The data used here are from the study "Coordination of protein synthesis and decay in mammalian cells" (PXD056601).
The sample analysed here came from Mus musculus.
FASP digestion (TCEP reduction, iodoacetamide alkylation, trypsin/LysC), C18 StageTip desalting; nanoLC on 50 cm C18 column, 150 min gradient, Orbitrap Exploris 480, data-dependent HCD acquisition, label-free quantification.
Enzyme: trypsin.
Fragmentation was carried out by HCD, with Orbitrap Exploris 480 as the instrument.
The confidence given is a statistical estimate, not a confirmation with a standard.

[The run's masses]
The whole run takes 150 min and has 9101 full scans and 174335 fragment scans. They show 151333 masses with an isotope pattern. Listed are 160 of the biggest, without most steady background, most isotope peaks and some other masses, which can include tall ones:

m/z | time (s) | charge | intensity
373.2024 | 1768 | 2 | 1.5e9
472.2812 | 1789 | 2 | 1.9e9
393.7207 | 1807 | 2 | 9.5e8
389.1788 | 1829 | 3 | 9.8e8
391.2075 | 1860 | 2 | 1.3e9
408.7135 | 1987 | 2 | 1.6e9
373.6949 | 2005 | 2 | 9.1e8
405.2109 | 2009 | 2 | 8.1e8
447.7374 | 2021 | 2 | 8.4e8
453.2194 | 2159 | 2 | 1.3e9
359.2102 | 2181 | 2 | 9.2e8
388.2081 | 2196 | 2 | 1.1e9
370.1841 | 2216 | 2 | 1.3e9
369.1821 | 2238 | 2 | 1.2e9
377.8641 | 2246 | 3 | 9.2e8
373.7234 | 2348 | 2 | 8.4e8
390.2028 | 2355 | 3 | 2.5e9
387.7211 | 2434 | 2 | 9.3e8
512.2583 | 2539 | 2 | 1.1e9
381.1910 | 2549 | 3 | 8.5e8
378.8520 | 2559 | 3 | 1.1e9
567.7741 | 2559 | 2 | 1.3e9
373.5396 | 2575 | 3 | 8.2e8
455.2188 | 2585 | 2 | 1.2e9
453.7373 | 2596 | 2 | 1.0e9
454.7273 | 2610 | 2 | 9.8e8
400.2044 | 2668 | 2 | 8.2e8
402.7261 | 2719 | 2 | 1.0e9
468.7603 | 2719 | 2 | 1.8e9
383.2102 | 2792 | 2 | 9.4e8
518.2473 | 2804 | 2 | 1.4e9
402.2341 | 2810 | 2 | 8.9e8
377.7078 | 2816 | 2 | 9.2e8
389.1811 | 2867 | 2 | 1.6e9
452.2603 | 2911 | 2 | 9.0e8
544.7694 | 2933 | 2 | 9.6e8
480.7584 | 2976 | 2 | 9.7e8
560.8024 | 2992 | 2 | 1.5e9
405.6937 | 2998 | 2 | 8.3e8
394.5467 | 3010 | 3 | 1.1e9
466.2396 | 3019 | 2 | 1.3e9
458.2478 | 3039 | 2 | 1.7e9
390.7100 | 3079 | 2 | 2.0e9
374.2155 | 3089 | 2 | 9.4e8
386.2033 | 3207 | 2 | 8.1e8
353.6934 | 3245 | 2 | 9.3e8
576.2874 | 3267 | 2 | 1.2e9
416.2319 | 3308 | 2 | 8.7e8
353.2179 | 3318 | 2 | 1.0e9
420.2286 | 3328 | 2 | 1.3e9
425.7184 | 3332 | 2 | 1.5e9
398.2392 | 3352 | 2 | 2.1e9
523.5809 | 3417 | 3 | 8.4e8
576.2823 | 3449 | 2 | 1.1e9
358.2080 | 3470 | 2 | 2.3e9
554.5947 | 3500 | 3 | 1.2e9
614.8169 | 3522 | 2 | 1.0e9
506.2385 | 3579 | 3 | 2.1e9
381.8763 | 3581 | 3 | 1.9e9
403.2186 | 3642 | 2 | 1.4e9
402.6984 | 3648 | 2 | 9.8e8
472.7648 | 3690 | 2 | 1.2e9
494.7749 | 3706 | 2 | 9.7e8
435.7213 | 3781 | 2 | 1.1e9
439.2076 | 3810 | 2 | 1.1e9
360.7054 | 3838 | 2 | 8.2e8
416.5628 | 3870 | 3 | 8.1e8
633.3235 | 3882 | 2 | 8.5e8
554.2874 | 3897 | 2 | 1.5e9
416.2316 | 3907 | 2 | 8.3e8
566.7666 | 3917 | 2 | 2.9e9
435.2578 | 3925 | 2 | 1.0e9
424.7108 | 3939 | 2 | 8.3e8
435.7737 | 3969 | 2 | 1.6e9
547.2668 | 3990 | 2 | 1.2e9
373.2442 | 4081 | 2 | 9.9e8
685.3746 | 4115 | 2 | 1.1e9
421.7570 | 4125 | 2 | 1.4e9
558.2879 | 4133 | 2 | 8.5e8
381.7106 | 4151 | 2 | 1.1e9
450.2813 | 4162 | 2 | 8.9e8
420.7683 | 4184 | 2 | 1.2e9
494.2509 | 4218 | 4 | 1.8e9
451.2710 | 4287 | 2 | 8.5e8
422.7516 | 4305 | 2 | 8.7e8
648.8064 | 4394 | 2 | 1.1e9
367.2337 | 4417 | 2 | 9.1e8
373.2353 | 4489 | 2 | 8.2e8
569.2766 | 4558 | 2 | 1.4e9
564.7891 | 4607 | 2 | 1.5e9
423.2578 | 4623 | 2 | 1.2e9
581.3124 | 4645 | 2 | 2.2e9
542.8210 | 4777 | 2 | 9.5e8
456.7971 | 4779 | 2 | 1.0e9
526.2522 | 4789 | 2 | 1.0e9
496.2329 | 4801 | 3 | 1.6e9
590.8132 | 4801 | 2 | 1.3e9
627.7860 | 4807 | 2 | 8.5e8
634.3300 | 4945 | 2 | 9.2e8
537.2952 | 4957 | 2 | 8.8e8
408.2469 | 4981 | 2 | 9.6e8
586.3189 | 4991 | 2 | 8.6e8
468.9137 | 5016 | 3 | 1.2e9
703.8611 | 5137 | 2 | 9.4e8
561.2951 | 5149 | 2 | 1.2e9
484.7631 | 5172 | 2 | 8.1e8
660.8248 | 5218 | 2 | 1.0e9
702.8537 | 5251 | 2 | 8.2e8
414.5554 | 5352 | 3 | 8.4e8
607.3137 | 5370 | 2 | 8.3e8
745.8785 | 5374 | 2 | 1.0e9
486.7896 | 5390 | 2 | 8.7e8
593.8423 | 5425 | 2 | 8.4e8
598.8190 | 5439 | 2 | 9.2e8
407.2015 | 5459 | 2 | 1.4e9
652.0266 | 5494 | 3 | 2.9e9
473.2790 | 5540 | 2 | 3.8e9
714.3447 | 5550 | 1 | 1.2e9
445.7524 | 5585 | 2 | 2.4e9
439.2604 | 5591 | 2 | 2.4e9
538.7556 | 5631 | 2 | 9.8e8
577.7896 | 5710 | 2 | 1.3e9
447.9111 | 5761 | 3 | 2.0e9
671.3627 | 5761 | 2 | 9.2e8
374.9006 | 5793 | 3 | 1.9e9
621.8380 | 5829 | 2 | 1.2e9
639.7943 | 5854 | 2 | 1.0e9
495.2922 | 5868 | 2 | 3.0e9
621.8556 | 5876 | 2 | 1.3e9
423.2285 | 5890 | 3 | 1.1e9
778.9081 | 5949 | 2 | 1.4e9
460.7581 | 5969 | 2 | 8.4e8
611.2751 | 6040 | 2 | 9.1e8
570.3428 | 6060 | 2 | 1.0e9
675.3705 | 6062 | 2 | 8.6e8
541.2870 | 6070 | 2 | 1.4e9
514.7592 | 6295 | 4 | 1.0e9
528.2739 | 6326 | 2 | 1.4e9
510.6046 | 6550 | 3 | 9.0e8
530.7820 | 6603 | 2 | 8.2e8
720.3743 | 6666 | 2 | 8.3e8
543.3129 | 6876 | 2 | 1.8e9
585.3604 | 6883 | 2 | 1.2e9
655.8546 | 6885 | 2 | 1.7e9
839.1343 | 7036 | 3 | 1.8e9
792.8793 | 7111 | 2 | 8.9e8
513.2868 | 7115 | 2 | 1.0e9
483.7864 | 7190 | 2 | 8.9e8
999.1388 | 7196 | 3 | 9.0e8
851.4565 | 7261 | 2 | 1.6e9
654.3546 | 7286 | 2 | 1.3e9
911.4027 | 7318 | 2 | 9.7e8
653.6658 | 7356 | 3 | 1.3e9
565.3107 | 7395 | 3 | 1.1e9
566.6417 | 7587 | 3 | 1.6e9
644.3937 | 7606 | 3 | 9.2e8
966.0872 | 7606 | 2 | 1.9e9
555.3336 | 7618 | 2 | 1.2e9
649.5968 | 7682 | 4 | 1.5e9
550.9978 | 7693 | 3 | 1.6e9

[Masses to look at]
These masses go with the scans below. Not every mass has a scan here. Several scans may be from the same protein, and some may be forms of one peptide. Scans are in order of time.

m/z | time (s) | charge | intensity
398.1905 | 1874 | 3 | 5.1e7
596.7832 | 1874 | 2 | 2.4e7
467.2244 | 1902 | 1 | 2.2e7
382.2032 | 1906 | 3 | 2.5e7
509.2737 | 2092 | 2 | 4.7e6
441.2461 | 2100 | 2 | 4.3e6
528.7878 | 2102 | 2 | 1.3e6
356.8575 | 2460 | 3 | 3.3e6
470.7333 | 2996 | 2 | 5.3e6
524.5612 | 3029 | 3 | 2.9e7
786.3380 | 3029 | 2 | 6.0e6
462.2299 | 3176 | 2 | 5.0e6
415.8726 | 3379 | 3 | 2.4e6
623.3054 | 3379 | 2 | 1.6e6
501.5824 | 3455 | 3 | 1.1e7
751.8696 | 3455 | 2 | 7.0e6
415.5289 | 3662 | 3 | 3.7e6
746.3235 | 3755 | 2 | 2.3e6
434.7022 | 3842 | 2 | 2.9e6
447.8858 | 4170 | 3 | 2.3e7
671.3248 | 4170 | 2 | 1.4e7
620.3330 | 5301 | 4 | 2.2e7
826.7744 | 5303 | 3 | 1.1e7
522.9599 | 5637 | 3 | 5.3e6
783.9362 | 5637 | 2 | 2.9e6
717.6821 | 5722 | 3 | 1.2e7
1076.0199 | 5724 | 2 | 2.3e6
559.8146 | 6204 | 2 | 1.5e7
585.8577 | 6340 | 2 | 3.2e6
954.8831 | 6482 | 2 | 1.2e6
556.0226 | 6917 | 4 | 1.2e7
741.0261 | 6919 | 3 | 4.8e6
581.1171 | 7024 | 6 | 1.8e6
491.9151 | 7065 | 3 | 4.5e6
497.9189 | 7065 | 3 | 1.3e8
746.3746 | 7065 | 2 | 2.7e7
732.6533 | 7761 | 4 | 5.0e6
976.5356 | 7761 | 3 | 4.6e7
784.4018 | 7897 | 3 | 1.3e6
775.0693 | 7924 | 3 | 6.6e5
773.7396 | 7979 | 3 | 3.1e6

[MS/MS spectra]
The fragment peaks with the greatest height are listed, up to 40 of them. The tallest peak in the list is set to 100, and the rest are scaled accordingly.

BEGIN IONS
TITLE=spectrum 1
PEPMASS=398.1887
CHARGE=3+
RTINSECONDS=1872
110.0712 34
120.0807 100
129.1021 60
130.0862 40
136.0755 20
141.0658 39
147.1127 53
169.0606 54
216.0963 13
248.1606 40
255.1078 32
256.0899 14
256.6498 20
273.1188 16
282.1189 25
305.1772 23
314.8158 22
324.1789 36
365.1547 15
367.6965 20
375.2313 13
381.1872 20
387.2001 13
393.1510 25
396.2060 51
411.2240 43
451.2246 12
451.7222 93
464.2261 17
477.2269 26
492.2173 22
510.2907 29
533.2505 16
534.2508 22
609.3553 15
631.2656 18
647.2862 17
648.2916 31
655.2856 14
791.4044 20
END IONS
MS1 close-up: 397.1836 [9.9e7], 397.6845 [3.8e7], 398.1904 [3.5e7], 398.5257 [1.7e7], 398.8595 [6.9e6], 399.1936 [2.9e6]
Annotated peaks: 110.0712 Imm-H, 129.1021 y1-H2O, 130.0862 y1-NH3, 136.0755 Imm-Y, 147.1127 y1, 169.0606 b2-H2O, 216.0963 int SQ, 248.1606 y2, 255.1078 int GSQ-H2O, 256.0899 b3-H2O, 273.1188 int GSQ, 282.1189 int GSH, 324.1789 y5^2+, 367.6965 y6^2+, 381.1872 int GSHV, 387.2001 y7-H2O^2+, 396.2060 y7^2+, 411.2240 y3, 451.7222 y8-NH3^2+, 510.2907 y4, 791.4044 y7
Top hit: EGSQGSHVYTK
Conf.: 0.90

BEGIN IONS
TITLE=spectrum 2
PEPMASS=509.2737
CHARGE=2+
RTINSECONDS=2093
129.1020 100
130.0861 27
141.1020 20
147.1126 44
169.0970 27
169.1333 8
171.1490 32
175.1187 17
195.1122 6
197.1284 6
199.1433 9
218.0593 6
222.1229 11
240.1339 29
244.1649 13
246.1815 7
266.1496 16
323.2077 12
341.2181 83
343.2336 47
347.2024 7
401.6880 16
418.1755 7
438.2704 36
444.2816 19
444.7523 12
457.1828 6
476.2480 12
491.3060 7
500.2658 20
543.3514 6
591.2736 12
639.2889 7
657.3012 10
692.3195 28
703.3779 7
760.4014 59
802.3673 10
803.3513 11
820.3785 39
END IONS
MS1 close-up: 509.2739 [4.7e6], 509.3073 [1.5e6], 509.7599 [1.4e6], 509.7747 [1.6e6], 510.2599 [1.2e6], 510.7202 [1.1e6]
Annotated peaks: 129.1020 y1-H2O, 130.0861 y1-NH3, 147.1126 y1, 240.1339 b2-H2O, 246.1815 y2, 343.2336 y3, 418.1755 int GC(cam)VT, 444.2816 y4, 444.7523 y8^2+, 457.1828 b4-H2O, 500.2658 prec-H2O^2+, 543.3514 y5, 657.3012 b6-H2O, 703.3779 y6, 760.4014 y7
Top hit: EKGC(cam)VTPVK
Conf.: 0.99

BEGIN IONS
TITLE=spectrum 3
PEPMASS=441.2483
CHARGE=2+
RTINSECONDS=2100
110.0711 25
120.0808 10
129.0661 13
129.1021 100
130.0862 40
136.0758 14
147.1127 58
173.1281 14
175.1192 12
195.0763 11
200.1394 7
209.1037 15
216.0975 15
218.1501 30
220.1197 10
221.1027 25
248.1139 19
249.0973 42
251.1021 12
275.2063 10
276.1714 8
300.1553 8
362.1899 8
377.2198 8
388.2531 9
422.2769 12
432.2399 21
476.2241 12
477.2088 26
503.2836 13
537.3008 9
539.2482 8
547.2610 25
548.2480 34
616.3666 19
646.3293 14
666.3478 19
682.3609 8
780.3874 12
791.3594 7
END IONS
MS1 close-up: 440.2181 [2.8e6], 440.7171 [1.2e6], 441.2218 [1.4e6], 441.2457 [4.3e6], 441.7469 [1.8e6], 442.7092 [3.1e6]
Annotated peaks: 110.0711 Imm-H, 129.1021 y1-H2O, 130.0862 y1-NH3, 147.1127 y1, 200.1394 y2-H2O, 218.1501 y2, 248.1139 b2-H2O, 249.0973 b2-NH3, 300.1553 int IDA, 377.2198 y7^2+, 388.2531 y4, 432.2399 prec-H2O^2+, 476.2241 b4-H2O, 477.2088 b4-NH3, 503.2836 y5, 547.2610 b5-H2O, 548.2480 b5-NH3, 616.3666 y6, 646.3293 b6-H2O
Top hit: QHIDAVAK
Conf.: 0.90

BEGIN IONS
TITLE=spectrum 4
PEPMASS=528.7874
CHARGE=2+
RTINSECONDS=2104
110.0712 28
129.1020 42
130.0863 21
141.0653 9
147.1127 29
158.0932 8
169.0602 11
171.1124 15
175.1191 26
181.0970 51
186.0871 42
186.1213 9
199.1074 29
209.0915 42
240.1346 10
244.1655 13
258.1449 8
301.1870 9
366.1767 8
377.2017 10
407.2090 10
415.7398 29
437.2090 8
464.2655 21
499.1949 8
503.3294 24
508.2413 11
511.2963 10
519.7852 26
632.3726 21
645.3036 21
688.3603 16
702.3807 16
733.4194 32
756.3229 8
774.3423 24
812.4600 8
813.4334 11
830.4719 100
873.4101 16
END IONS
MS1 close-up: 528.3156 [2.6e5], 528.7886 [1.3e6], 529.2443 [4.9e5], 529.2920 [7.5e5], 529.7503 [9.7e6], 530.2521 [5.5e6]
Annotated peaks: 129.1020 y1-H2O, 130.0863 y1-NH3, 147.1127 y1, 199.1074 a2, 209.0915 b2-H2O, 415.7398 y7^2+, 464.2655 y8^2+, 503.3294 y4, 519.7852 prec-H2O^2+, 632.3726 y5, 733.4194 y6, 812.4600 y7-H2O, 830.4719 y7
Top hit: EPPTETVRK
Conf.: 0.99

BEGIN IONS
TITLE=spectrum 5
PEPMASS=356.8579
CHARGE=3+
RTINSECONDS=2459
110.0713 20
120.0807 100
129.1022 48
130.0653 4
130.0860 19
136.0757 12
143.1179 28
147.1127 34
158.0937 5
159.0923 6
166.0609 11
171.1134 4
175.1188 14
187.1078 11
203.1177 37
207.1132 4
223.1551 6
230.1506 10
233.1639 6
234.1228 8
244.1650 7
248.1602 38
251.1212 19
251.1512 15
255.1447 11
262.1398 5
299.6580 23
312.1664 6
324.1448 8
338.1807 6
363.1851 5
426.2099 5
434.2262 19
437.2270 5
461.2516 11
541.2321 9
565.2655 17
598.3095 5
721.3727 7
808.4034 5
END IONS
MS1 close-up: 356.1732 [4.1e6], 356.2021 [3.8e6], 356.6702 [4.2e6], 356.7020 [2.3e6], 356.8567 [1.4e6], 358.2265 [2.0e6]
Annotated peaks: 120.0807 Imm-F, 129.1022 y1-H2O, 130.0860 y1-NH3, 147.1127 y1, 233.1639 a2, 721.3727 y6, 808.4034 y7
Top hit: LFSSEETKK
Conf.: 0.85

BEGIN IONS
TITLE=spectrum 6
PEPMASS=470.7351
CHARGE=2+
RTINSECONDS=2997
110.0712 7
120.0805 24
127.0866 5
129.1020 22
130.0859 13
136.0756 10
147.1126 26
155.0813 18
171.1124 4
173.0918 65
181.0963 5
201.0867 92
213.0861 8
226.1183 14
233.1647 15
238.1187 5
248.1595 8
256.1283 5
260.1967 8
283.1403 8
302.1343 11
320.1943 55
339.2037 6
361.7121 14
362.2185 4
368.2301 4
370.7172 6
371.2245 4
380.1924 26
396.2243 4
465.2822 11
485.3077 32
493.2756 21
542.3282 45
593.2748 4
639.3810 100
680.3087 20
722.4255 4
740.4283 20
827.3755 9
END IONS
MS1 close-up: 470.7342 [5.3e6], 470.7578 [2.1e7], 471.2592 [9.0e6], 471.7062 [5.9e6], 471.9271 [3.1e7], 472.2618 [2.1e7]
Compared with scan 5, this peptide measures about 128.10 Da lighter. Shared peaks include scan 5's y1. Moved by the same mass: that scan's y6 to 593.2748 (y5 here), y7 to 680.3087 (y6 here).
Annotated peaks: 120.0805 Imm-F, 129.1020 y1-H2O, 130.0859 y1-NH3, 147.1126 y1, 233.1647 a2, 248.1595 y2, 320.1943 a3, 593.2748 y5, 680.3087 y6, 827.3755 y7
Top hit: LFSSEETK
Conf.: 0.99
Further peaks fit a co-eluting peptide: AETPGPQIK, 2+, precursor 470.76. Ions: 201.0867 b2, 260.1967 y2, 302.1343 b3, 485.3077 y4, 542.3282 y5, 639.3810 y6, 740.4283 y7

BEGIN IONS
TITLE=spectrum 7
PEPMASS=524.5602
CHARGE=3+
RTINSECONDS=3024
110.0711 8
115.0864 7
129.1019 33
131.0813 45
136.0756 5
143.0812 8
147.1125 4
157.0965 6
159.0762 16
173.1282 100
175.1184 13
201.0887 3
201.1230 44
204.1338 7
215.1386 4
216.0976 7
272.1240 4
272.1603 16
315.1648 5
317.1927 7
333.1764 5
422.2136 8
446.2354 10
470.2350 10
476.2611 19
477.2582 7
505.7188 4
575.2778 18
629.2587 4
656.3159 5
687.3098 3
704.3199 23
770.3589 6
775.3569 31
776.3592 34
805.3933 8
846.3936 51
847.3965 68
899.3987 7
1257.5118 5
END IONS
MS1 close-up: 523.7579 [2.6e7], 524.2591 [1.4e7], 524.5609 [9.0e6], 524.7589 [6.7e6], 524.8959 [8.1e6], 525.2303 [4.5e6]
Annotated peaks: 110.0711 Imm-H, 129.1019 y1-H2O, 131.0813 a2, 147.1125 y1, 159.0762 b2, 204.1338 y2, 216.0976 b3, 272.1240 int GVD, 315.1648 b4, 333.1764 y3, 470.2350 y4, 505.7188 y8-NH3^2+, 629.2587 y10^2+, 656.3159 y5, 770.3589 y6, 899.3987 y7, 1257.5118 y10
Top hit: SAGVDDQENWHEGK
Conf.: 0.99

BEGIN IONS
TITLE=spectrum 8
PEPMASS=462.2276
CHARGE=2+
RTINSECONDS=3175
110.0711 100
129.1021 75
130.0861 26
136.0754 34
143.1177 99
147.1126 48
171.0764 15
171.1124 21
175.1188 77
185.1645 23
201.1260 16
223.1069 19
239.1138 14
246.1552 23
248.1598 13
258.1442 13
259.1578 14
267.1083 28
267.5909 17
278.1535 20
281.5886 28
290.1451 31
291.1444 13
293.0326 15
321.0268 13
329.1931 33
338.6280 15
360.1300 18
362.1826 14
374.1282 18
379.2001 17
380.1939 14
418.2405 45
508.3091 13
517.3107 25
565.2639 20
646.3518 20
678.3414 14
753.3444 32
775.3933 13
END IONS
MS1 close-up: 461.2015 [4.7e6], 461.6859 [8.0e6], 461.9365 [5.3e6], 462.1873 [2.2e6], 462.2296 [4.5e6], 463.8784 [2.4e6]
Annotated peaks: 129.1021 y1-H2O, 130.0861 y1-NH3, 143.1177 a2, 147.1126 y1, 171.1124 b2, 248.1598 y2, 258.1442 b3, 379.2001 y3, 565.2639 y5, 753.3444 y7
Top hit: GLSTADMTK
Conf.: 0.99

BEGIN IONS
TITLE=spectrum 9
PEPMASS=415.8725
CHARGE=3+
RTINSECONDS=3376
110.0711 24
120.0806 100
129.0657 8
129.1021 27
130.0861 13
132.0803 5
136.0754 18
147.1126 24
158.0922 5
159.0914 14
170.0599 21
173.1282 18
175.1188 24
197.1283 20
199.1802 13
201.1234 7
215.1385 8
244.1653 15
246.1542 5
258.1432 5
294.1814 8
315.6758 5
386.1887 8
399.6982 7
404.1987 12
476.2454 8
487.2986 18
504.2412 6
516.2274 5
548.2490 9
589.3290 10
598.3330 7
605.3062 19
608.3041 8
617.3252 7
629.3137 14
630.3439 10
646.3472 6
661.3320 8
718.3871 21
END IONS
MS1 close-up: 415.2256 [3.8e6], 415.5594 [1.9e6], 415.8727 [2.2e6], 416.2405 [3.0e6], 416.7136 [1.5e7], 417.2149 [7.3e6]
Annotated peaks: 110.0711 Imm-H, 120.0806 Imm-F, 129.1021 y1-H2O, 130.0861 y1-NH3, 147.1126 y1, 258.1432 int LGS, 399.6982 y7^2+, 404.1987 y3, 548.2490 y5, 661.3320 y6
Top hit: FGATAHLGSPC(cam)K
Conf.: 0.90

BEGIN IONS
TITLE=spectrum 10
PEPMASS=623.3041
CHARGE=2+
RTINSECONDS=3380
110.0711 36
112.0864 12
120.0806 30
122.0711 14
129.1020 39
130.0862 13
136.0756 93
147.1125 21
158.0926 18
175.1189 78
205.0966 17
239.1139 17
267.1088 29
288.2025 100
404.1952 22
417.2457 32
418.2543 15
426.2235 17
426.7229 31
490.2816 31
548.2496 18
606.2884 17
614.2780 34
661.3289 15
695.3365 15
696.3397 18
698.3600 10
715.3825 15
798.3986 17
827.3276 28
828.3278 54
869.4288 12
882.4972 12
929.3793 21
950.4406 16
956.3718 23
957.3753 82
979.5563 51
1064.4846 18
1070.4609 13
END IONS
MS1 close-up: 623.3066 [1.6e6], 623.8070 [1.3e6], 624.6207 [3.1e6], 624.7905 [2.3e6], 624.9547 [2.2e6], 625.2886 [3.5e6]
The same neutral mass as scan 9, at another charge and at about the same time. Shared peaks include that scan's y1, y3, y5 and y6.
Annotated peaks: 110.0711 Imm-H, 120.0806 Imm-F, 129.1020 y1-H2O, 130.0862 y1-NH3, 147.1125 y1, 205.0966 b2, 404.1952 y3, 548.2496 y5, 661.3289 y6, 698.3600 b7, 798.3986 y7, 869.4288 y8
Top hit: FGATAHLGSPC(cam)K
Conf.: 0.99

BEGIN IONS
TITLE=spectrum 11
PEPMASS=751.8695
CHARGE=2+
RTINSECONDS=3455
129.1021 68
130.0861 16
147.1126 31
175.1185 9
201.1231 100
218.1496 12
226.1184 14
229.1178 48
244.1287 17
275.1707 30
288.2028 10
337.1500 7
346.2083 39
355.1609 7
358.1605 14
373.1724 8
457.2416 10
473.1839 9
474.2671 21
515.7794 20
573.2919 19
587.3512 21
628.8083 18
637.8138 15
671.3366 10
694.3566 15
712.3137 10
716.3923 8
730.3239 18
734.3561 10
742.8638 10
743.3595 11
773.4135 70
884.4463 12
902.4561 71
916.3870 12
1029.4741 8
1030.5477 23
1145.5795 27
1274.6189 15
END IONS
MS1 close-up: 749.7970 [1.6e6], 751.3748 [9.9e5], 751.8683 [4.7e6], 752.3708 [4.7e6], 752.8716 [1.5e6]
Annotated peaks: 129.1021 y1-H2O, 130.0861 y1-NH3, 147.1126 y1, 201.1231 a2, 218.1496 y2, 229.1178 b2, 244.1287 int DK, 275.1707 y3, 346.2083 y4, 355.1609 int EDK-H2O, 358.1605 b3, 373.1724 int EDK, 457.2416 y5-NH3, 473.1839 b4, 474.2671 y5, 515.7794 y10^2+, 573.2919 y11^2+, 587.3512 y6, 628.8083 y12-H2O^2+, 637.8138 y12^2+, 694.3566 y13^2+, 712.3137 b6-H2O, 716.3923 y7, 730.3239 b6, 742.8638 prec-H2O^2+, 743.3595 prec-NH3^2+, 773.4135 y8, 884.4463 y9-H2O, 902.4561 y9, 916.3870 b8, 1029.4741 b9, 1030.5477 y10, 1145.5795 y11, 1274.6189 y12
Top hit: DLEDKEGEIQAGAK
Conf.: 0.99

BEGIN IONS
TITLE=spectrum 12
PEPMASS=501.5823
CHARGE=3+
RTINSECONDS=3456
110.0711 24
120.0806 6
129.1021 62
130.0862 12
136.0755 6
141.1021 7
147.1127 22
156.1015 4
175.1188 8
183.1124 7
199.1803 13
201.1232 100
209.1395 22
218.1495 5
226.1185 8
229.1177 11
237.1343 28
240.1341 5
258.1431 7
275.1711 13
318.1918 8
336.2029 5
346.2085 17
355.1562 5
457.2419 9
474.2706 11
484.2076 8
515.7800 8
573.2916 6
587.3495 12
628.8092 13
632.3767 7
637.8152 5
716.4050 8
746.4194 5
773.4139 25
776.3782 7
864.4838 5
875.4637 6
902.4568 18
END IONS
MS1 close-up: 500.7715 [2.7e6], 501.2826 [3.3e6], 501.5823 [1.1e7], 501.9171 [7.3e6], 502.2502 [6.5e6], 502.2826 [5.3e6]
Same neutral mass as scan 11, at another charge and at about the same time. Recurring here: scan 11's y4, y5, y6, y8, y9, y10^2+, y11^2+ and y12^2+.
Annotated peaks: 129.1021 y1-H2O, 130.0862 y1-NH3, 147.1127 y1, 201.1232 a2, 218.1495 y2, 229.1177 b2, 258.1431 y3-NH3, 275.1711 y3, 346.2085 y4, 457.2419 y5-NH3, 474.2706 y5, 515.7800 y10^2+, 573.2916 y11^2+, 587.3495 y6, 628.8092 y12-H2O^2+, 637.8152 y12^2+, 773.4139 y8, 902.4568 y9
Top hit: DLEDKEGEIQAGAK
Conf.: 0.99

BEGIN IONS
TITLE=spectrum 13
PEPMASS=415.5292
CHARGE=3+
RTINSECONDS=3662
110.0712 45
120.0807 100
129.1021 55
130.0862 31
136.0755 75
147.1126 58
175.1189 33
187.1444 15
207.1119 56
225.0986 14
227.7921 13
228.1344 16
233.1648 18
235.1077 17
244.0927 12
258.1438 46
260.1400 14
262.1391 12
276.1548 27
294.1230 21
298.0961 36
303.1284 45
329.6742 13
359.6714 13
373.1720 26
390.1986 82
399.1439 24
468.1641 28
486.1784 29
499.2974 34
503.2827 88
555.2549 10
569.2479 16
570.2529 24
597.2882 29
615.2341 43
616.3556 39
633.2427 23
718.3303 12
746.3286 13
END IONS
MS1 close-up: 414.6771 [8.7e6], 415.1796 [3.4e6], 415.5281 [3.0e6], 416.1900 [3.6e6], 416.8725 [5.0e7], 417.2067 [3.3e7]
Annotated peaks: 110.0712 Imm-H, 129.1021 y1-H2O, 130.0862 y1-NH3, 147.1126 y1, 258.1438 y2-NH3, 260.1400 a2, 373.1720 y3-NH3, 390.1986 y3, 718.3303 b6
Top hit: TWMAEVHDQK
Conf.: 0.90

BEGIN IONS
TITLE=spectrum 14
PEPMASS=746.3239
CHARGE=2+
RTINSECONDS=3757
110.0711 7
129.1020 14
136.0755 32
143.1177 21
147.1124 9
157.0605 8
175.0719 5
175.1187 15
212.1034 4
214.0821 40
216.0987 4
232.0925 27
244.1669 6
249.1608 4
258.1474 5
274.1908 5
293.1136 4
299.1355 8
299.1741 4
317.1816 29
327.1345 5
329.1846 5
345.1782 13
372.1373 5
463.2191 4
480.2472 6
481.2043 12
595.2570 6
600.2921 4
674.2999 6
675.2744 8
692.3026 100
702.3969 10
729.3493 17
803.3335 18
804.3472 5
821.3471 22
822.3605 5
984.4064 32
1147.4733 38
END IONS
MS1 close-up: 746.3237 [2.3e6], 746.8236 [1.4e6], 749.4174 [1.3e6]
Annotated peaks: 129.1020 y1-H2O, 136.0755 Imm-Y, 147.1124 y1, 157.0605 b2-H2O, 175.0719 b2, 212.1034 int PN, 214.0821 b3-H2O, 232.0925 b3, 293.1136 int YE, 317.1816 a4, 327.1345 int YY, 345.1782 b4, 481.2043 y4, 595.2570 y5, 674.2999 y6-H2O, 675.2744 y6-NH3, 692.3026 y6, 803.3335 y7-H2O, 821.3471 y7, 984.4064 y8, 1147.4733 y9
Top hit: SSGIYYEPNC(cam)SSK
Conf.: 0.99

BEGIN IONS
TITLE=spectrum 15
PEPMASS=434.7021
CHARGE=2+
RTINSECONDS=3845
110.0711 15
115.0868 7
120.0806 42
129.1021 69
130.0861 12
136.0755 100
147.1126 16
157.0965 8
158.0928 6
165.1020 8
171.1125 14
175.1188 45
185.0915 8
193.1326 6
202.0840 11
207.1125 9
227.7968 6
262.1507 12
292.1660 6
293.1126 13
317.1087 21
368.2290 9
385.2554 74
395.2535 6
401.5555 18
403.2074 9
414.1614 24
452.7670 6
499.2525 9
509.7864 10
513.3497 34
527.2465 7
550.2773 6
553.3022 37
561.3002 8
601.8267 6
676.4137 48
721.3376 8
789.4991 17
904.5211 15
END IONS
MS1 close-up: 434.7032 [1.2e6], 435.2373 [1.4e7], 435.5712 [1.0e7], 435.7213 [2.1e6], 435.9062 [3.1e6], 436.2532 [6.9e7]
Annotated peaks: 120.0806 Imm-F, 158.0928 y1-NH3, 175.1188 y1, 561.3002 y5, 721.3376 y6
Top hit: FC(cam)LDSAR
Conf.: 0.90
Further peaks fit a co-eluting peptide: TPSNDLYKPLR, 3+, precursor 435.24. Ions: 385.2554 y3, 513.3497 y4, 676.4137 y5, 789.4991 y6, 904.5211 y7

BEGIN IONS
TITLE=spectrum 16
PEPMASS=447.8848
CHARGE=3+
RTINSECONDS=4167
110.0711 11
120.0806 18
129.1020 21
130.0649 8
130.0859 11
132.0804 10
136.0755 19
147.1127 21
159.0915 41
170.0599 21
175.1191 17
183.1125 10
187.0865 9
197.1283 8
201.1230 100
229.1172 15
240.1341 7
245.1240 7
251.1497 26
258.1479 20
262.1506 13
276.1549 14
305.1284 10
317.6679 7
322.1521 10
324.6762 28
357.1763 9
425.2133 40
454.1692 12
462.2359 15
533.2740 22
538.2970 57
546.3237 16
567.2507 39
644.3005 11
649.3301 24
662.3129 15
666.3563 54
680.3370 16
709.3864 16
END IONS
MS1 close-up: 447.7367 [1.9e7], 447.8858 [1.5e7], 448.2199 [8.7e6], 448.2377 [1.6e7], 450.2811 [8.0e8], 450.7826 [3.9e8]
Annotated peaks: 110.0711 Imm-H, 129.1020 y1-H2O, 130.0859 y1-NH3, 147.1127 y1, 159.0915 Imm-W, 251.1497 b2, 258.1479 y2-H2O, 276.1549 y2, 462.2359 y3, 533.2740 y4, 567.2507 b6, 644.3005 y5-H2O, 662.3129 y5, 680.3370 b7
Top hit: LHGSGDLEAWEK
Conf.: 0.99

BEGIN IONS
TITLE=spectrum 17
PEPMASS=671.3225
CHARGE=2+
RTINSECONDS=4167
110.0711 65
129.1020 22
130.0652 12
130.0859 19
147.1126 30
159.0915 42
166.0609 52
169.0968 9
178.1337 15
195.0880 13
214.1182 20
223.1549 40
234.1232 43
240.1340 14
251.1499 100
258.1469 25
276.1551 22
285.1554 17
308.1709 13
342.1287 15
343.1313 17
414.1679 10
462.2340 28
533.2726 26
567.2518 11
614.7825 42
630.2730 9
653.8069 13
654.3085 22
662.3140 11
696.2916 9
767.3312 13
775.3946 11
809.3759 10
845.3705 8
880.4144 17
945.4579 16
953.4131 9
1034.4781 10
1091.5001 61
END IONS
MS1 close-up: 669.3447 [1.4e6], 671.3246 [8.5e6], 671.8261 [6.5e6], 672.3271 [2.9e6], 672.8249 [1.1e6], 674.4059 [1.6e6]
The same neutral mass as scan 16, at another charge and at about the same time. Recurring here: scan 16's b2, b6, y1, y2, y3, y4 and y5.
Annotated peaks: 110.0711 Imm-H, 129.1020 y1-H2O, 130.0859 y1-NH3, 147.1126 y1, 159.0915 Imm-W, 195.0880 int HG, 223.1549 a2, 251.1499 b2, 258.1469 y2-H2O, 276.1551 y2, 308.1709 b3, 462.2340 y3, 533.2726 y4, 567.2518 b6, 614.7825 y11^2+, 662.3140 y5, 775.3946 y6, 809.3759 b8, 880.4144 b9, 1034.4781 y9, 1091.5001 y10
Top hit: LHGSGDLEAWEK
Conf.: 0.99

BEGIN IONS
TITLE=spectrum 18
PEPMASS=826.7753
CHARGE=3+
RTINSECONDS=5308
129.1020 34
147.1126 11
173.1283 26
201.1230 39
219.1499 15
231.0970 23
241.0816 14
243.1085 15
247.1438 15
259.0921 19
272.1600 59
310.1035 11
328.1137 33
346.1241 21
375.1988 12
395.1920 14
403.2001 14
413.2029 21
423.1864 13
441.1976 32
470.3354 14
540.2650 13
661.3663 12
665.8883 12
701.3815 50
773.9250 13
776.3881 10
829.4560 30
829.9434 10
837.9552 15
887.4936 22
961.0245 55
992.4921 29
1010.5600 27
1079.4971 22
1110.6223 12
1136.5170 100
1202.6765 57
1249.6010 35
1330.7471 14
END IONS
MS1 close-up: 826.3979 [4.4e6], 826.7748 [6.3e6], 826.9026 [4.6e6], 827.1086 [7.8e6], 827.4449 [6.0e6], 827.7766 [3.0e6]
Annotated peaks: 129.1020 y1-H2O, 147.1126 y1, 173.1283 int SL-CO, 201.1230 int SL, 219.1499 int VF-CO, 231.0970 a2, 241.0816 b2-H2O, 247.1438 int VF, 259.0921 b2, 328.1137 b3-H2O, 346.1241 b3, 441.1976 b4-H2O, 540.2650 b5-H2O, 665.8883 y11^2+, 701.3815 y6, 773.9250 y13^2+, 837.9552 y14^2+, 887.4936 y15^2+, 961.0245 y16^2+, 1010.5600 y17^2+, 1110.6223 y19^2+, 1202.6765 y10
Top hit: EESLVFVQTDKPIYKPEQTVK
Conf.: 0.99

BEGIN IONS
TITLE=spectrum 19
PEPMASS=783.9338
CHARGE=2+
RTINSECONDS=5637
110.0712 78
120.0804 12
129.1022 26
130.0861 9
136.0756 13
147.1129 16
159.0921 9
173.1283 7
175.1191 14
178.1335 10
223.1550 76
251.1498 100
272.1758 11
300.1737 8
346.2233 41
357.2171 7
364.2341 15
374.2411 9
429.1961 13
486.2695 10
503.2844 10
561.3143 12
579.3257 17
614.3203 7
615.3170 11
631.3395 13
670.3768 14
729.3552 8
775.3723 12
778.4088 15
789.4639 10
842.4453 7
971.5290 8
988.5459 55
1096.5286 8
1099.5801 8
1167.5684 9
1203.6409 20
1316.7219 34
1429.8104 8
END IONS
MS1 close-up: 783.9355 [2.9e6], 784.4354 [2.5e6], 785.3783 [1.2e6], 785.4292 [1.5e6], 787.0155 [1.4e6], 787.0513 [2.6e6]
Annotated peaks: 110.0712 Imm-H, 120.0804 Imm-F, 129.1022 y1-H2O, 130.0861 y1-NH3, 147.1129 y1, 223.1550 a2, 251.1498 b2, 346.2233 b3-H2O, 357.2171 y3-NH3, 364.2341 b3, 374.2411 y3, 486.2695 y8-NH3^2+, 503.2844 y4, 561.3143 b5-H2O, 579.3257 b5, 614.3203 y5-NH3, 615.3170 int PLFQE, 631.3395 y5, 729.3552 int PLFQEN, 778.4088 y6, 789.4639 b7, 971.5290 y8-NH3, 988.5459 y8, 1099.5801 y9-NH3, 1203.6409 y10, 1316.7219 y11, 1429.8104 y12
Top hit: HLLSQPLFQENLK
Conf.: 0.99

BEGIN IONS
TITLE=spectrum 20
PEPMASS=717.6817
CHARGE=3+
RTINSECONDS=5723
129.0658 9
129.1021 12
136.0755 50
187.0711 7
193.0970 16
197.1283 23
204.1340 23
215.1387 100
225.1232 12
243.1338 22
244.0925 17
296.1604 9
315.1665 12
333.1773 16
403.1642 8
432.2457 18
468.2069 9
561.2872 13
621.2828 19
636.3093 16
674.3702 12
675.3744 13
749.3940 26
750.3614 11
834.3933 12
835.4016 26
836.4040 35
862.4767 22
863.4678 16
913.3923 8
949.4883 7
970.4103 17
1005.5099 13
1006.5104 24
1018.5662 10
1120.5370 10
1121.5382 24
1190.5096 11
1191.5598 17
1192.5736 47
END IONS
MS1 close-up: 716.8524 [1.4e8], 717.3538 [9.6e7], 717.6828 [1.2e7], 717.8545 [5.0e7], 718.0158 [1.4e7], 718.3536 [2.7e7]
Annotated peaks: 129.1021 y1-H2O, 136.0755 Imm-Y, 315.1665 a3, 621.2828 y6, 636.3093 b6, 749.3940 b7, 862.4767 b8, 913.3923 y8, 970.4103 y9, 1018.5662 b10
Top hit: NLDHGVLLVGYGYEGTDSNK
Conf.: 0.90
Further peaks fit a co-eluting peptide: EIADGLC(cam)LEVEGK, 2+, precursor 716.85. Ions: 204.1340 y2, 243.1338 b2, 333.1773 y3, 432.2457 y4, 561.2872 y5, 674.3702 y6

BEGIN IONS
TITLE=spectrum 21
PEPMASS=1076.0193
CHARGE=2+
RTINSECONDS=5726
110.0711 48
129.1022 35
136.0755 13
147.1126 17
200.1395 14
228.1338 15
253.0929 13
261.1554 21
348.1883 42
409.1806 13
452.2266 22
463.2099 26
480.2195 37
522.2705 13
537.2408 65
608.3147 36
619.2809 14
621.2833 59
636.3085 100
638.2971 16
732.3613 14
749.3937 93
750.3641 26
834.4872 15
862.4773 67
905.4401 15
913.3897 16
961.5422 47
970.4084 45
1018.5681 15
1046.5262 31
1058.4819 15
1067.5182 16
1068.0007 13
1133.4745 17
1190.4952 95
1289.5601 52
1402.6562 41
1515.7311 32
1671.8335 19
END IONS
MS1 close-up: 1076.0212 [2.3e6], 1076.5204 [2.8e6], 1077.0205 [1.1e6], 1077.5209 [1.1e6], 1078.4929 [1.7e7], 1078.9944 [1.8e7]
The same neutral mass as scan 20, in a different charge state and at about the same time. The peaks in common include scan 20's b6, b7, b8, b10, y6, y8 and y9.
Annotated peaks: 110.0711 Imm-H, 129.1022 y1-H2O, 136.0755 Imm-Y, 147.1126 y1, 200.1395 a2, 228.1338 b2, 253.0929 int DH, 261.1554 y2, 348.1883 y3, 409.1806 int DHGV, 452.2266 a4, 463.2099 y4, 480.2195 b4, 537.2408 b5, 608.3147 a6, 619.2809 b6-NH3, 621.2833 y6, 636.3085 b6, 732.3613 b7-NH3, 749.3937 b7, 834.4872 a8, 862.4773 b8, 913.3897 y8, 961.5422 b9, 970.4084 y9, 1018.5681 b10, 1133.4745 y10, 1190.4952 y11, 1289.5601 y12, 1402.6562 y13, 1515.7311 y14, 1671.8335 y16
Top hit: NLDHGVLLVGYGYEGTDSNK
Conf.: 0.99

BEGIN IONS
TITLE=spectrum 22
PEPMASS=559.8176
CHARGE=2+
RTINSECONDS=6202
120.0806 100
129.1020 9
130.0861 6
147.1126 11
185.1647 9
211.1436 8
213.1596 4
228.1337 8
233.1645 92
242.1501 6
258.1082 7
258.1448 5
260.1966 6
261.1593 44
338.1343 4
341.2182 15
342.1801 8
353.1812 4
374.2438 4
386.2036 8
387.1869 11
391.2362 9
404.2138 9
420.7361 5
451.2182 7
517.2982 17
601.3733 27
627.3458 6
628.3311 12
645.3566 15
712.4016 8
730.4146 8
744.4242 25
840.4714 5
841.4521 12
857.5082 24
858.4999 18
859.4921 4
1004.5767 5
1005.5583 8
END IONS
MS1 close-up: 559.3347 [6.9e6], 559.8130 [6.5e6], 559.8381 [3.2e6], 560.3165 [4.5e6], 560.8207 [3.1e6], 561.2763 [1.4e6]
Annotated peaks: 120.0806 Imm-F, 129.1020 y1-H2O, 130.0861 y1-NH3, 147.1126 y1, 211.1436 int PL, 233.1645 a2, 258.1082 int QE, 260.1966 y2, 261.1593 b2, 391.2362 y3, 420.7361 y7-H2O^2+, 601.3733 y5, 712.4016 y6-H2O, 730.4146 y6, 840.4714 y7-H2O, 841.4521 y7-NH3
Top hit: LFQEPLMLK
Conf.: 0.99
Further peaks fit a co-eluting peptide: LFLVQLQEK, 2+, precursor 559.33. Ions: 374.2438 b3, 404.2138 y3, 517.2982 y4, 645.3566 y5, 744.4242 y6, 857.5082 y7, 1004.5767 y8

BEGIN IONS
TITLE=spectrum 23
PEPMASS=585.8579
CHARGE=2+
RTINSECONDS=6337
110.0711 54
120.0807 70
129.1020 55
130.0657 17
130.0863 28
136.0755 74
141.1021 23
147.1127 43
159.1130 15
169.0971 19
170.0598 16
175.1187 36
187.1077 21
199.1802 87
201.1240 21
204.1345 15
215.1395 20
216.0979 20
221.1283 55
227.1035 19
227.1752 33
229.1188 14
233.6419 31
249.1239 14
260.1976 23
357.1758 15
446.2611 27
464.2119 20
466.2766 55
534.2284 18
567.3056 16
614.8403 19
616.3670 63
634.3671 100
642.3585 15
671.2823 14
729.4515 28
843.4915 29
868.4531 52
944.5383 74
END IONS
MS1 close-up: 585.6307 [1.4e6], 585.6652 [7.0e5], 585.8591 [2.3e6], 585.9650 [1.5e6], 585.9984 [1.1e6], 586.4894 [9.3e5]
Annotated peaks: 129.1020 y1-H2O, 130.0863 y1-NH3, 147.1127 y1, 199.1802 a2, 227.1752 b2, 260.1976 y2, 357.1758 int GLGE, 446.2611 y4, 616.3670 y6, 729.4515 y7, 843.4915 y8, 944.5383 y9
Top hit: LLTNLGLGEIK
Conf.: 0.99

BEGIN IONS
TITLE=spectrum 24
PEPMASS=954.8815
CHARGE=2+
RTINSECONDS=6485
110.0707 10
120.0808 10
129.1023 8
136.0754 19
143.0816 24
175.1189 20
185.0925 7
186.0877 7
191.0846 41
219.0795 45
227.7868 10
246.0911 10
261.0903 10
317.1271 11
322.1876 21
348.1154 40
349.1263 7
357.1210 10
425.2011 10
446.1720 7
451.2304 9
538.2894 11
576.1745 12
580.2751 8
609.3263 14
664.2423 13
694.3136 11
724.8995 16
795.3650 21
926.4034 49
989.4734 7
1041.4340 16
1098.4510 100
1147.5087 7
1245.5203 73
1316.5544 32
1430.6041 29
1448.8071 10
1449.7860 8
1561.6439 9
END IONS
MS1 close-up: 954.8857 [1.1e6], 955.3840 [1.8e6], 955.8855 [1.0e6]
Annotated peaks: 120.0808 Imm-F, 175.1189 y1, 186.0877 int NA, 191.0846 a2, 219.0795 b2, 246.0911 int MN, 261.0903 int ME, 317.1271 int MNA, 322.1876 y2, 446.1720 int EMNA, 451.2304 y3, 576.1745 b5-NH3, 580.2751 y4, 664.2423 b6, 694.3136 y5, 795.3650 y6, 926.4034 y7, 1041.4340 y8, 1098.4510 y9, 1245.5203 y10, 1316.5544 y11, 1430.6041 y12, 1561.6439 y13
Top hit: SMEMNAFGDMTNEEFR
Conf.: 0.99

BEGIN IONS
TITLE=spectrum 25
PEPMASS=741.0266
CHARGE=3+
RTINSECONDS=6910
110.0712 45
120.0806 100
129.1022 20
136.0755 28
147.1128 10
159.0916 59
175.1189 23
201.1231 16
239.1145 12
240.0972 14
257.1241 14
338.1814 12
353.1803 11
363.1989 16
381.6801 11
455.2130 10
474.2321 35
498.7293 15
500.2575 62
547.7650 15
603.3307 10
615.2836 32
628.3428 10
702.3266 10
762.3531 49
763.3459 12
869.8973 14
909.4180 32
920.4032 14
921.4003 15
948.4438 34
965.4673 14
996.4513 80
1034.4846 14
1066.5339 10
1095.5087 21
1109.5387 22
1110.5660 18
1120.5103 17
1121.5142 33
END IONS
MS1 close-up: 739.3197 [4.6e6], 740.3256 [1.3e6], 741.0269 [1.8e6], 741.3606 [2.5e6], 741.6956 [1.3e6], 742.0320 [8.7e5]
Annotated peaks: 110.0712 Imm-H, 120.0806 Imm-F, 175.1189 y1, 201.1231 int LS, 239.1145 b2-H2O, 240.0972 b2-NH3, 257.1241 b2, 338.1814 int LHS, 353.1803 b3-NH3, 363.1989 y3, 381.6801 y6^2+, 455.2130 y7^2+, 474.2321 b8-H2O^2+, 498.7293 y8^2+, 500.2575 y4, 547.7650 b9-H2O^2+, 603.3307 b5-NH3, 615.2836 y5, 762.3531 y6, 869.8973 y14^2+, 909.4180 y7, 948.4438 b8-NH3, 965.4673 b8, 996.4513 y8, 1095.5087 b9-NH3, 1109.5387 y9
Top hit: QQILHSEEFLSFFDHSTR
Conf.: 0.99

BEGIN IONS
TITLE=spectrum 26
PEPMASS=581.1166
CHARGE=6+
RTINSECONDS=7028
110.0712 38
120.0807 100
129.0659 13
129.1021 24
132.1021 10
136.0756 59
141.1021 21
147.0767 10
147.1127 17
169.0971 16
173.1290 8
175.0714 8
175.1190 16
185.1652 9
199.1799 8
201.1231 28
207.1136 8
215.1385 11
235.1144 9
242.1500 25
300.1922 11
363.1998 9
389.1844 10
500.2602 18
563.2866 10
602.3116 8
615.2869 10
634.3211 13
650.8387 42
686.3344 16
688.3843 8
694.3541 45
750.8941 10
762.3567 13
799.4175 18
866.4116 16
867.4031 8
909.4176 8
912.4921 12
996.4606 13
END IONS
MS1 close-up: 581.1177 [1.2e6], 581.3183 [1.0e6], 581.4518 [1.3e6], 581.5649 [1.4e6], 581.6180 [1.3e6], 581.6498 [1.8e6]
Against scan 25, this peptide measures about 1260.60 Da heavier. The peaks in common include that scan's y1, y3, y4, y5, y6, y7 and y8.
Annotated peaks: 110.0712 Imm-H, 120.0807 Imm-F, 141.1021 a2, 169.0971 b2, 175.1190 y1, 363.1998 y3, 500.2602 y4, 615.2869 y5, 686.3344 b12-H2O^2+, 762.3567 y6, 909.4176 y7, 996.4606 y8
Top hit: APPHELTEEEKQQILHSEEFLSFFDHSTR
Conf.: 0.90

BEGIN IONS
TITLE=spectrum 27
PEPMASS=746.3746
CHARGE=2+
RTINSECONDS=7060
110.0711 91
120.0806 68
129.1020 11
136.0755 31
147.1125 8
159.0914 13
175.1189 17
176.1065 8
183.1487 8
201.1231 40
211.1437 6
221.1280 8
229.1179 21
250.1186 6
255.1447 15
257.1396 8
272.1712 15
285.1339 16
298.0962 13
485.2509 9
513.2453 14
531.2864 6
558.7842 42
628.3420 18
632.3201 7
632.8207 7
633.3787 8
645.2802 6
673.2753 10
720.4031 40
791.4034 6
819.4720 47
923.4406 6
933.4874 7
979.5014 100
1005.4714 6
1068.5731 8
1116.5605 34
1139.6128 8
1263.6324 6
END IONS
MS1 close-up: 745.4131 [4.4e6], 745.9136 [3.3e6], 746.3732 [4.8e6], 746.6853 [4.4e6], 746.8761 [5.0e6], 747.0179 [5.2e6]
Annotated peaks: 110.0711 Imm-H, 120.0806 Imm-F, 175.1189 y1, 183.1487 int LP-CO, 201.1231 a2, 211.1437 int LP, 229.1179 b2, 255.1447 y2-NH3, 257.1396 int FH-CO, 272.1712 y2, 285.1339 int FH, 298.0962 int HC(cam), 485.2509 a4, 513.2453 b4, 558.7842 y9^2+, 632.3201 y10^2+, 632.8207 y10^2+ isotope, 645.2802 a5, 673.2753 b5, 720.4031 y6, 819.4720 y7, 979.5014 y8, 1116.5605 y9, 1263.6324 y10
Top hit: DLFHC(cam)VSFTLPR
Conf.: 0.99

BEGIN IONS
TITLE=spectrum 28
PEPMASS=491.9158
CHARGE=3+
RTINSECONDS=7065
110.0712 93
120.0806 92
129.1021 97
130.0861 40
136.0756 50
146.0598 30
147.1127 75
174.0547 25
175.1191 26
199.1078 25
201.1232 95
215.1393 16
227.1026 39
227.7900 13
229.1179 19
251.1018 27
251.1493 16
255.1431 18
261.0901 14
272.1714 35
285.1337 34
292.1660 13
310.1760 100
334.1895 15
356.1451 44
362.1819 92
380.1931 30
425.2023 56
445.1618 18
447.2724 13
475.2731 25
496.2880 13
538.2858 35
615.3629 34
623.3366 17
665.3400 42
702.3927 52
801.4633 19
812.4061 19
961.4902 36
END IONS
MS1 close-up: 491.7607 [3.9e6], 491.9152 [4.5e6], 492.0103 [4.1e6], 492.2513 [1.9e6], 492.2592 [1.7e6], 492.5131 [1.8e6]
Against scan 27, the neutral mass is about 18.01 Da lighter. Shared peaks include scan 27's b2, y1 and y2. Shifted by that mass: that scan's y6 to 702.3927, y7 to 801.4633, y8 to 961.4902.
Annotated peaks: 110.0712 Imm-H, 120.0806 Imm-F, 175.1191 y1, 201.1232 a2, 229.1179 b2, 255.1431 y2-NH3, 272.1714 y2, 445.1618 int FHC(cam), 615.3629 y5, 702.3927 y6, 801.4633 y7, 961.4902 y8
Top hit: DLFHC(cam)VSFT(-h2o)LPR
Conf.: 0.85

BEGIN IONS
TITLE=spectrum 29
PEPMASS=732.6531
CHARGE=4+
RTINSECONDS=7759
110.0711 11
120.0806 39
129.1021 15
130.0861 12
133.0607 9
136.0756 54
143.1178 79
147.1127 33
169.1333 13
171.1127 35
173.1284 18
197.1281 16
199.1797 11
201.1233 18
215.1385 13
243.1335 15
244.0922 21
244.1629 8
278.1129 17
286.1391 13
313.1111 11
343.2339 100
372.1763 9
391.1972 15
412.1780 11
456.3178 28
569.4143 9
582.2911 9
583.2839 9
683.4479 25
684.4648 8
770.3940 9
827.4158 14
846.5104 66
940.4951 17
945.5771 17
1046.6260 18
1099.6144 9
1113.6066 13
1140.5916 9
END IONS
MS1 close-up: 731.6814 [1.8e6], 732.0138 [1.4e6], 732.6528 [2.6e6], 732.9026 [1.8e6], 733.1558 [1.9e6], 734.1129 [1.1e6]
Annotated peaks: 129.1021 y1-H2O, 130.0861 y1-NH3, 136.0756 Imm-Y, 143.1178 a2, 147.1127 y1, 169.1333 int PV-CO, 171.1127 b2, 173.1284 int LS-CO, 197.1281 int PV, 201.1233 int LS, 215.1385 int EL-CO, 243.1335 int EL, 244.0922 int DQ, 278.1129 int YN, 286.1391 b3, 343.2339 y3, 391.1972 int YNL, 456.3178 y4, 582.2911 b6-H2O, 683.4479 y6, 770.3940 b14^2+, 846.5104 y7, 945.5771 y8, 1046.6260 y9, 1113.6066 b10
Top hit: AVDQSVLLMRPEAELSAATVYNLLPVK
Conf.: 0.90

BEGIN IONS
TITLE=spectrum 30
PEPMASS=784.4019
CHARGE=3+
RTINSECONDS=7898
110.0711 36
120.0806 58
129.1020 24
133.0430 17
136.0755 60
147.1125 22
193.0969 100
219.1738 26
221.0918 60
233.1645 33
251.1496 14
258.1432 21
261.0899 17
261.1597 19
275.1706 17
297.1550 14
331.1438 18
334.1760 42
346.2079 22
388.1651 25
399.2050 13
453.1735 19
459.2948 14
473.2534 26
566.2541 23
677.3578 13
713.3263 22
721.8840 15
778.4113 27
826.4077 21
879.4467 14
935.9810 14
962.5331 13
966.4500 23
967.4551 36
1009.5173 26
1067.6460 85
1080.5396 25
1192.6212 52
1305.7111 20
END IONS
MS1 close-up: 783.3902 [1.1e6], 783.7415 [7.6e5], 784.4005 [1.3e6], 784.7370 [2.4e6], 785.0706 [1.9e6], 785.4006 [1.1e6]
Annotated peaks: 110.0711 Imm-H, 120.0806 Imm-F, 129.1020 y1-H2O, 136.0755 Imm-Y, 147.1125 y1, 193.0969 a2, 221.0918 b2, 233.1645 int IF-CO, 251.1496 int HI, 258.1432 y2-NH3, 261.1597 int IF, 275.1706 y2, 334.1760 b3, 346.2079 y3, 453.1735 int DEAH, 459.2948 y4, 473.2534 y8-NH3^2+, 677.3578 y5, 721.8840 y12^2+, 778.4113 y6, 879.4467 y15^2+, 935.9810 y16^2+, 962.5331 y8, 1009.5173 y17^2+, 1192.6212 y10, 1305.7111 y11
Top hit: GYIFIDEAHITEALTW(diox)LAQK
Conf.: 0.90

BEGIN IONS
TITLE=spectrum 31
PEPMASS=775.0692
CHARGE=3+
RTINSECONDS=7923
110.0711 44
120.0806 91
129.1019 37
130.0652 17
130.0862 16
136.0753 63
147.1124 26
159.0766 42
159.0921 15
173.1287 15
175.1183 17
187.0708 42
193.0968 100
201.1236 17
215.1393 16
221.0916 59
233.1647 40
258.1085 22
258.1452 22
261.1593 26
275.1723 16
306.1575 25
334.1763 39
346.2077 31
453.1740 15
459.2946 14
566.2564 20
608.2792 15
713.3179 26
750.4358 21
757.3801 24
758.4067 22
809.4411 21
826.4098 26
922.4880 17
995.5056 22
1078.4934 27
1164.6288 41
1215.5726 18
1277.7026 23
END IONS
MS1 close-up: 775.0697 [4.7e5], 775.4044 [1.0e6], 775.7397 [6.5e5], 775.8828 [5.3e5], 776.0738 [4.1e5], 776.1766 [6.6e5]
Annotated peaks: 110.0711 Imm-H, 120.0806 Imm-F, 129.1019 y1-H2O, 130.0862 y1-NH3, 136.0753 Imm-Y, 147.1124 y1, 159.0921 Imm-W, 193.0968 a2, 215.1393 int IT, 221.0916 b2, 233.1647 int IF-CO, 258.1452 y2-NH3, 261.1593 int IF, 275.1723 y2, 334.1763 b3, 346.2077 y3, 453.1740 int DEAH, 459.2946 y4, 995.5056 y17^2+, 1164.6288 y10, 1277.7026 y11
Top hit: GYIFIDEAHITEALTW(kyn)LAQK
Conf.: 0.35

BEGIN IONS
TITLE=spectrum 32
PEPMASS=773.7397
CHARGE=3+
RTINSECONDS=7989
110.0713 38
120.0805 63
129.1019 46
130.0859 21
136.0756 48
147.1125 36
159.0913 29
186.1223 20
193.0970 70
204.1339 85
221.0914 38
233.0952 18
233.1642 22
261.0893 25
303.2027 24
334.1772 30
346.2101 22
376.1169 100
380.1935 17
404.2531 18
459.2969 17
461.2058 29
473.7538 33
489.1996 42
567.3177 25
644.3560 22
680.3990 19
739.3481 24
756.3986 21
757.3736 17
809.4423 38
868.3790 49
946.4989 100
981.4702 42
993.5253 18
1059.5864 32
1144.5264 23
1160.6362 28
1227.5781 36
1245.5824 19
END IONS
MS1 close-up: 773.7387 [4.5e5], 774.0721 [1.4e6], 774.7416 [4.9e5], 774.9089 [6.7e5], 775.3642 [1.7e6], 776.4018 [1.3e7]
Compared with scan 30, the neutral mass is about 31.99 Da lighter. Shared peaks include scan 30's b2, b3, y1, y3 and y4. Moved by the same mass, divided by the ion's charge: scan 30's y10 to 1160.6362, y17^2+ to 993.5253.
Annotated peaks: 110.0713 Imm-H, 120.0805 Imm-F, 129.1019 y1-H2O, 130.0859 y1-NH3, 136.0756 Imm-Y, 147.1125 y1, 159.0913 Imm-W, 193.0970 a2, 221.0914 b2, 334.1772 b3, 346.2101 y3, 459.2969 y4, 993.5253 y17^2+, 1059.5864 y9, 1160.6362 y10
Top hit: GYIFIDEAHITEALTWLAQK
Conf.: 0.90

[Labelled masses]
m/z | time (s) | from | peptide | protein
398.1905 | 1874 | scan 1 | EGSQGSHVYTK | A2M of Bos taurus, a contaminant
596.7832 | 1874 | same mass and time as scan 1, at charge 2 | EGSQGSHVYTK | A2M of Bos taurus, a contaminant
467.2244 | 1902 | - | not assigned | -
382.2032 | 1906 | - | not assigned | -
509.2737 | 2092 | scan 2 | EKGC(cam)VTPVK | Ctsl
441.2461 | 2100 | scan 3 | QHIDAVAK | Ddx24
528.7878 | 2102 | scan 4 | EPPTETVRK | A2M of Bos taurus, a contaminant
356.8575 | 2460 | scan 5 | LFSSEETKK | Ddx24
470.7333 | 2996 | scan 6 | LFSSEETK | Ddx24
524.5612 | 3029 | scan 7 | SAGVDDQENWHEGK | Lap3
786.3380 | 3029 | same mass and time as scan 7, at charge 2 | SAGVDDQENWHEGK | Lap3
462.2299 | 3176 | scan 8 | GLSTADMTK | Lap3
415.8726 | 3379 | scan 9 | FGATAHLGSPC(cam)K | Ddx24
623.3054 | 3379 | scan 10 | FGATAHLGSPC(cam)K | Ddx24
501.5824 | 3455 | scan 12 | DLEDKEGEIQAGAK | Dync1i2
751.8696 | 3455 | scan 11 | DLEDKEGEIQAGAK | Dync1i2
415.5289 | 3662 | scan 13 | TWMAEVHDQK | Ddx24
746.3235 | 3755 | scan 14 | SSGIYYEPNC(cam)SSK | Ctsl
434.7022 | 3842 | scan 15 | FC(cam)LDSAR | Fam193a
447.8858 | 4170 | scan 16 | LHGSGDLEAWEK | Lap3
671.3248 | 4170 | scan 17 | LHGSGDLEAWEK | Lap3
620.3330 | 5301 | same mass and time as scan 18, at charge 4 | EESLVFVQTDKPIYKPEQTVK | A2M of Bos taurus, a contaminant
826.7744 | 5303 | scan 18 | EESLVFVQTDKPIYKPEQTVK | A2M of Bos taurus, a contaminant
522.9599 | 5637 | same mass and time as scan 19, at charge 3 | HLLSQPLFQENLK | Ddx24
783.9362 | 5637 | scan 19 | HLLSQPLFQENLK | Ddx24
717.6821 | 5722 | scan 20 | NLDHGVLLVGYGYEGTDSNK | Ctsl
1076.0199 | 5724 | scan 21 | NLDHGVLLVGYGYEGTDSNK | Ctsl
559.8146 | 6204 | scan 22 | LFQEPLMLK | Ctsl
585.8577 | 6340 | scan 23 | LLTNLGLGEIK | Slc39a10
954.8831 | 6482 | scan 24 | SMEMNAFGDMTNEEFR | Ctsl
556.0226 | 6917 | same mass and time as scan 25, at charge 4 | QQILHSEEFLSFFDHSTR | Dync1i2
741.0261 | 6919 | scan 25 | QQILHSEEFLSFFDHSTR | Dync1i2
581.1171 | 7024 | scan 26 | APPHELTEEEKQQILHSEEFLSFFDHSTR | Dync1i2
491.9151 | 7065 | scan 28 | DLFHC(cam)VSFT(-h2o)LPR | A2M of Bos taurus, a contaminant
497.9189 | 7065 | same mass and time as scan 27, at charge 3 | DLFHC(cam)VSFTLPR | A2M of Bos taurus, a contaminant
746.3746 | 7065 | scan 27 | DLFHC(cam)VSFTLPR | A2M of Bos taurus, a contaminant
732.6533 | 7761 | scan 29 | AVDQSVLLMRPEAELSAATVYNLLPVK | A2M of Bos taurus, a contaminant
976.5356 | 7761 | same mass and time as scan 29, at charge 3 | AVDQSVLLMRPEAELSAATVYNLLPVK | A2M of Bos taurus, a contaminant
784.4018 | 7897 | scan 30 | GYIFIDEAHITEALTW(diox)LAQK | A2M of Bos taurus, a contaminant
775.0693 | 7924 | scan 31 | GYIFIDEAHITEALTW(kyn)LAQK (only a guess) | A2M of Bos taurus, a contaminant, if the peptide is right
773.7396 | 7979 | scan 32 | GYIFIDEAHITEALTWLAQK | A2M of Bos taurus, a contaminant

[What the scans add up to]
- Scans 1, 4, 18, 27, 28, 29, 30 and 32: 6 peptides of Alpha-2-macroglobulin (A2M, Q7SIH1, Bos taurus), a common contaminant. These scans cover residues 82-93, 125-145, 599-625, 727-735, 1091-1110 and 1174-1184 of its 1510 residues. Scan 31 may belong here too.
- Scans 2, 14, 20, 21, 22 and 24: 5 peptides of Procathepsin L (Ctsl, P06797). These scans cover residues 74-89, 105-113, 122-130 and 260-292 of its 334 residues.
- Scans 3, 5, 6, 9, 10, 13 and 19: 6 peptides of ATP-dependent RNA helicase DDX24 (Ddx24, Q9ESV0). These scans cover residues 65-73, 180-189, 280-291, 405-412 and 794-806 of its 857 residues.
- Scans 7, 8, 16 and 17: 3 peptides of Cytosol aminopeptidase (Lap3, Q9CPY7). These scans cover residues 26-34, 105-118 and 177-188 of its 519 residues.
- Scans 11, 12, 25 and 26: 3 peptides of Cytoplasmic dynein 1 intermediate chain 2 (Dync1i2, O88487). These scans cover residues 177-205 and 225-238 of its 612 residues.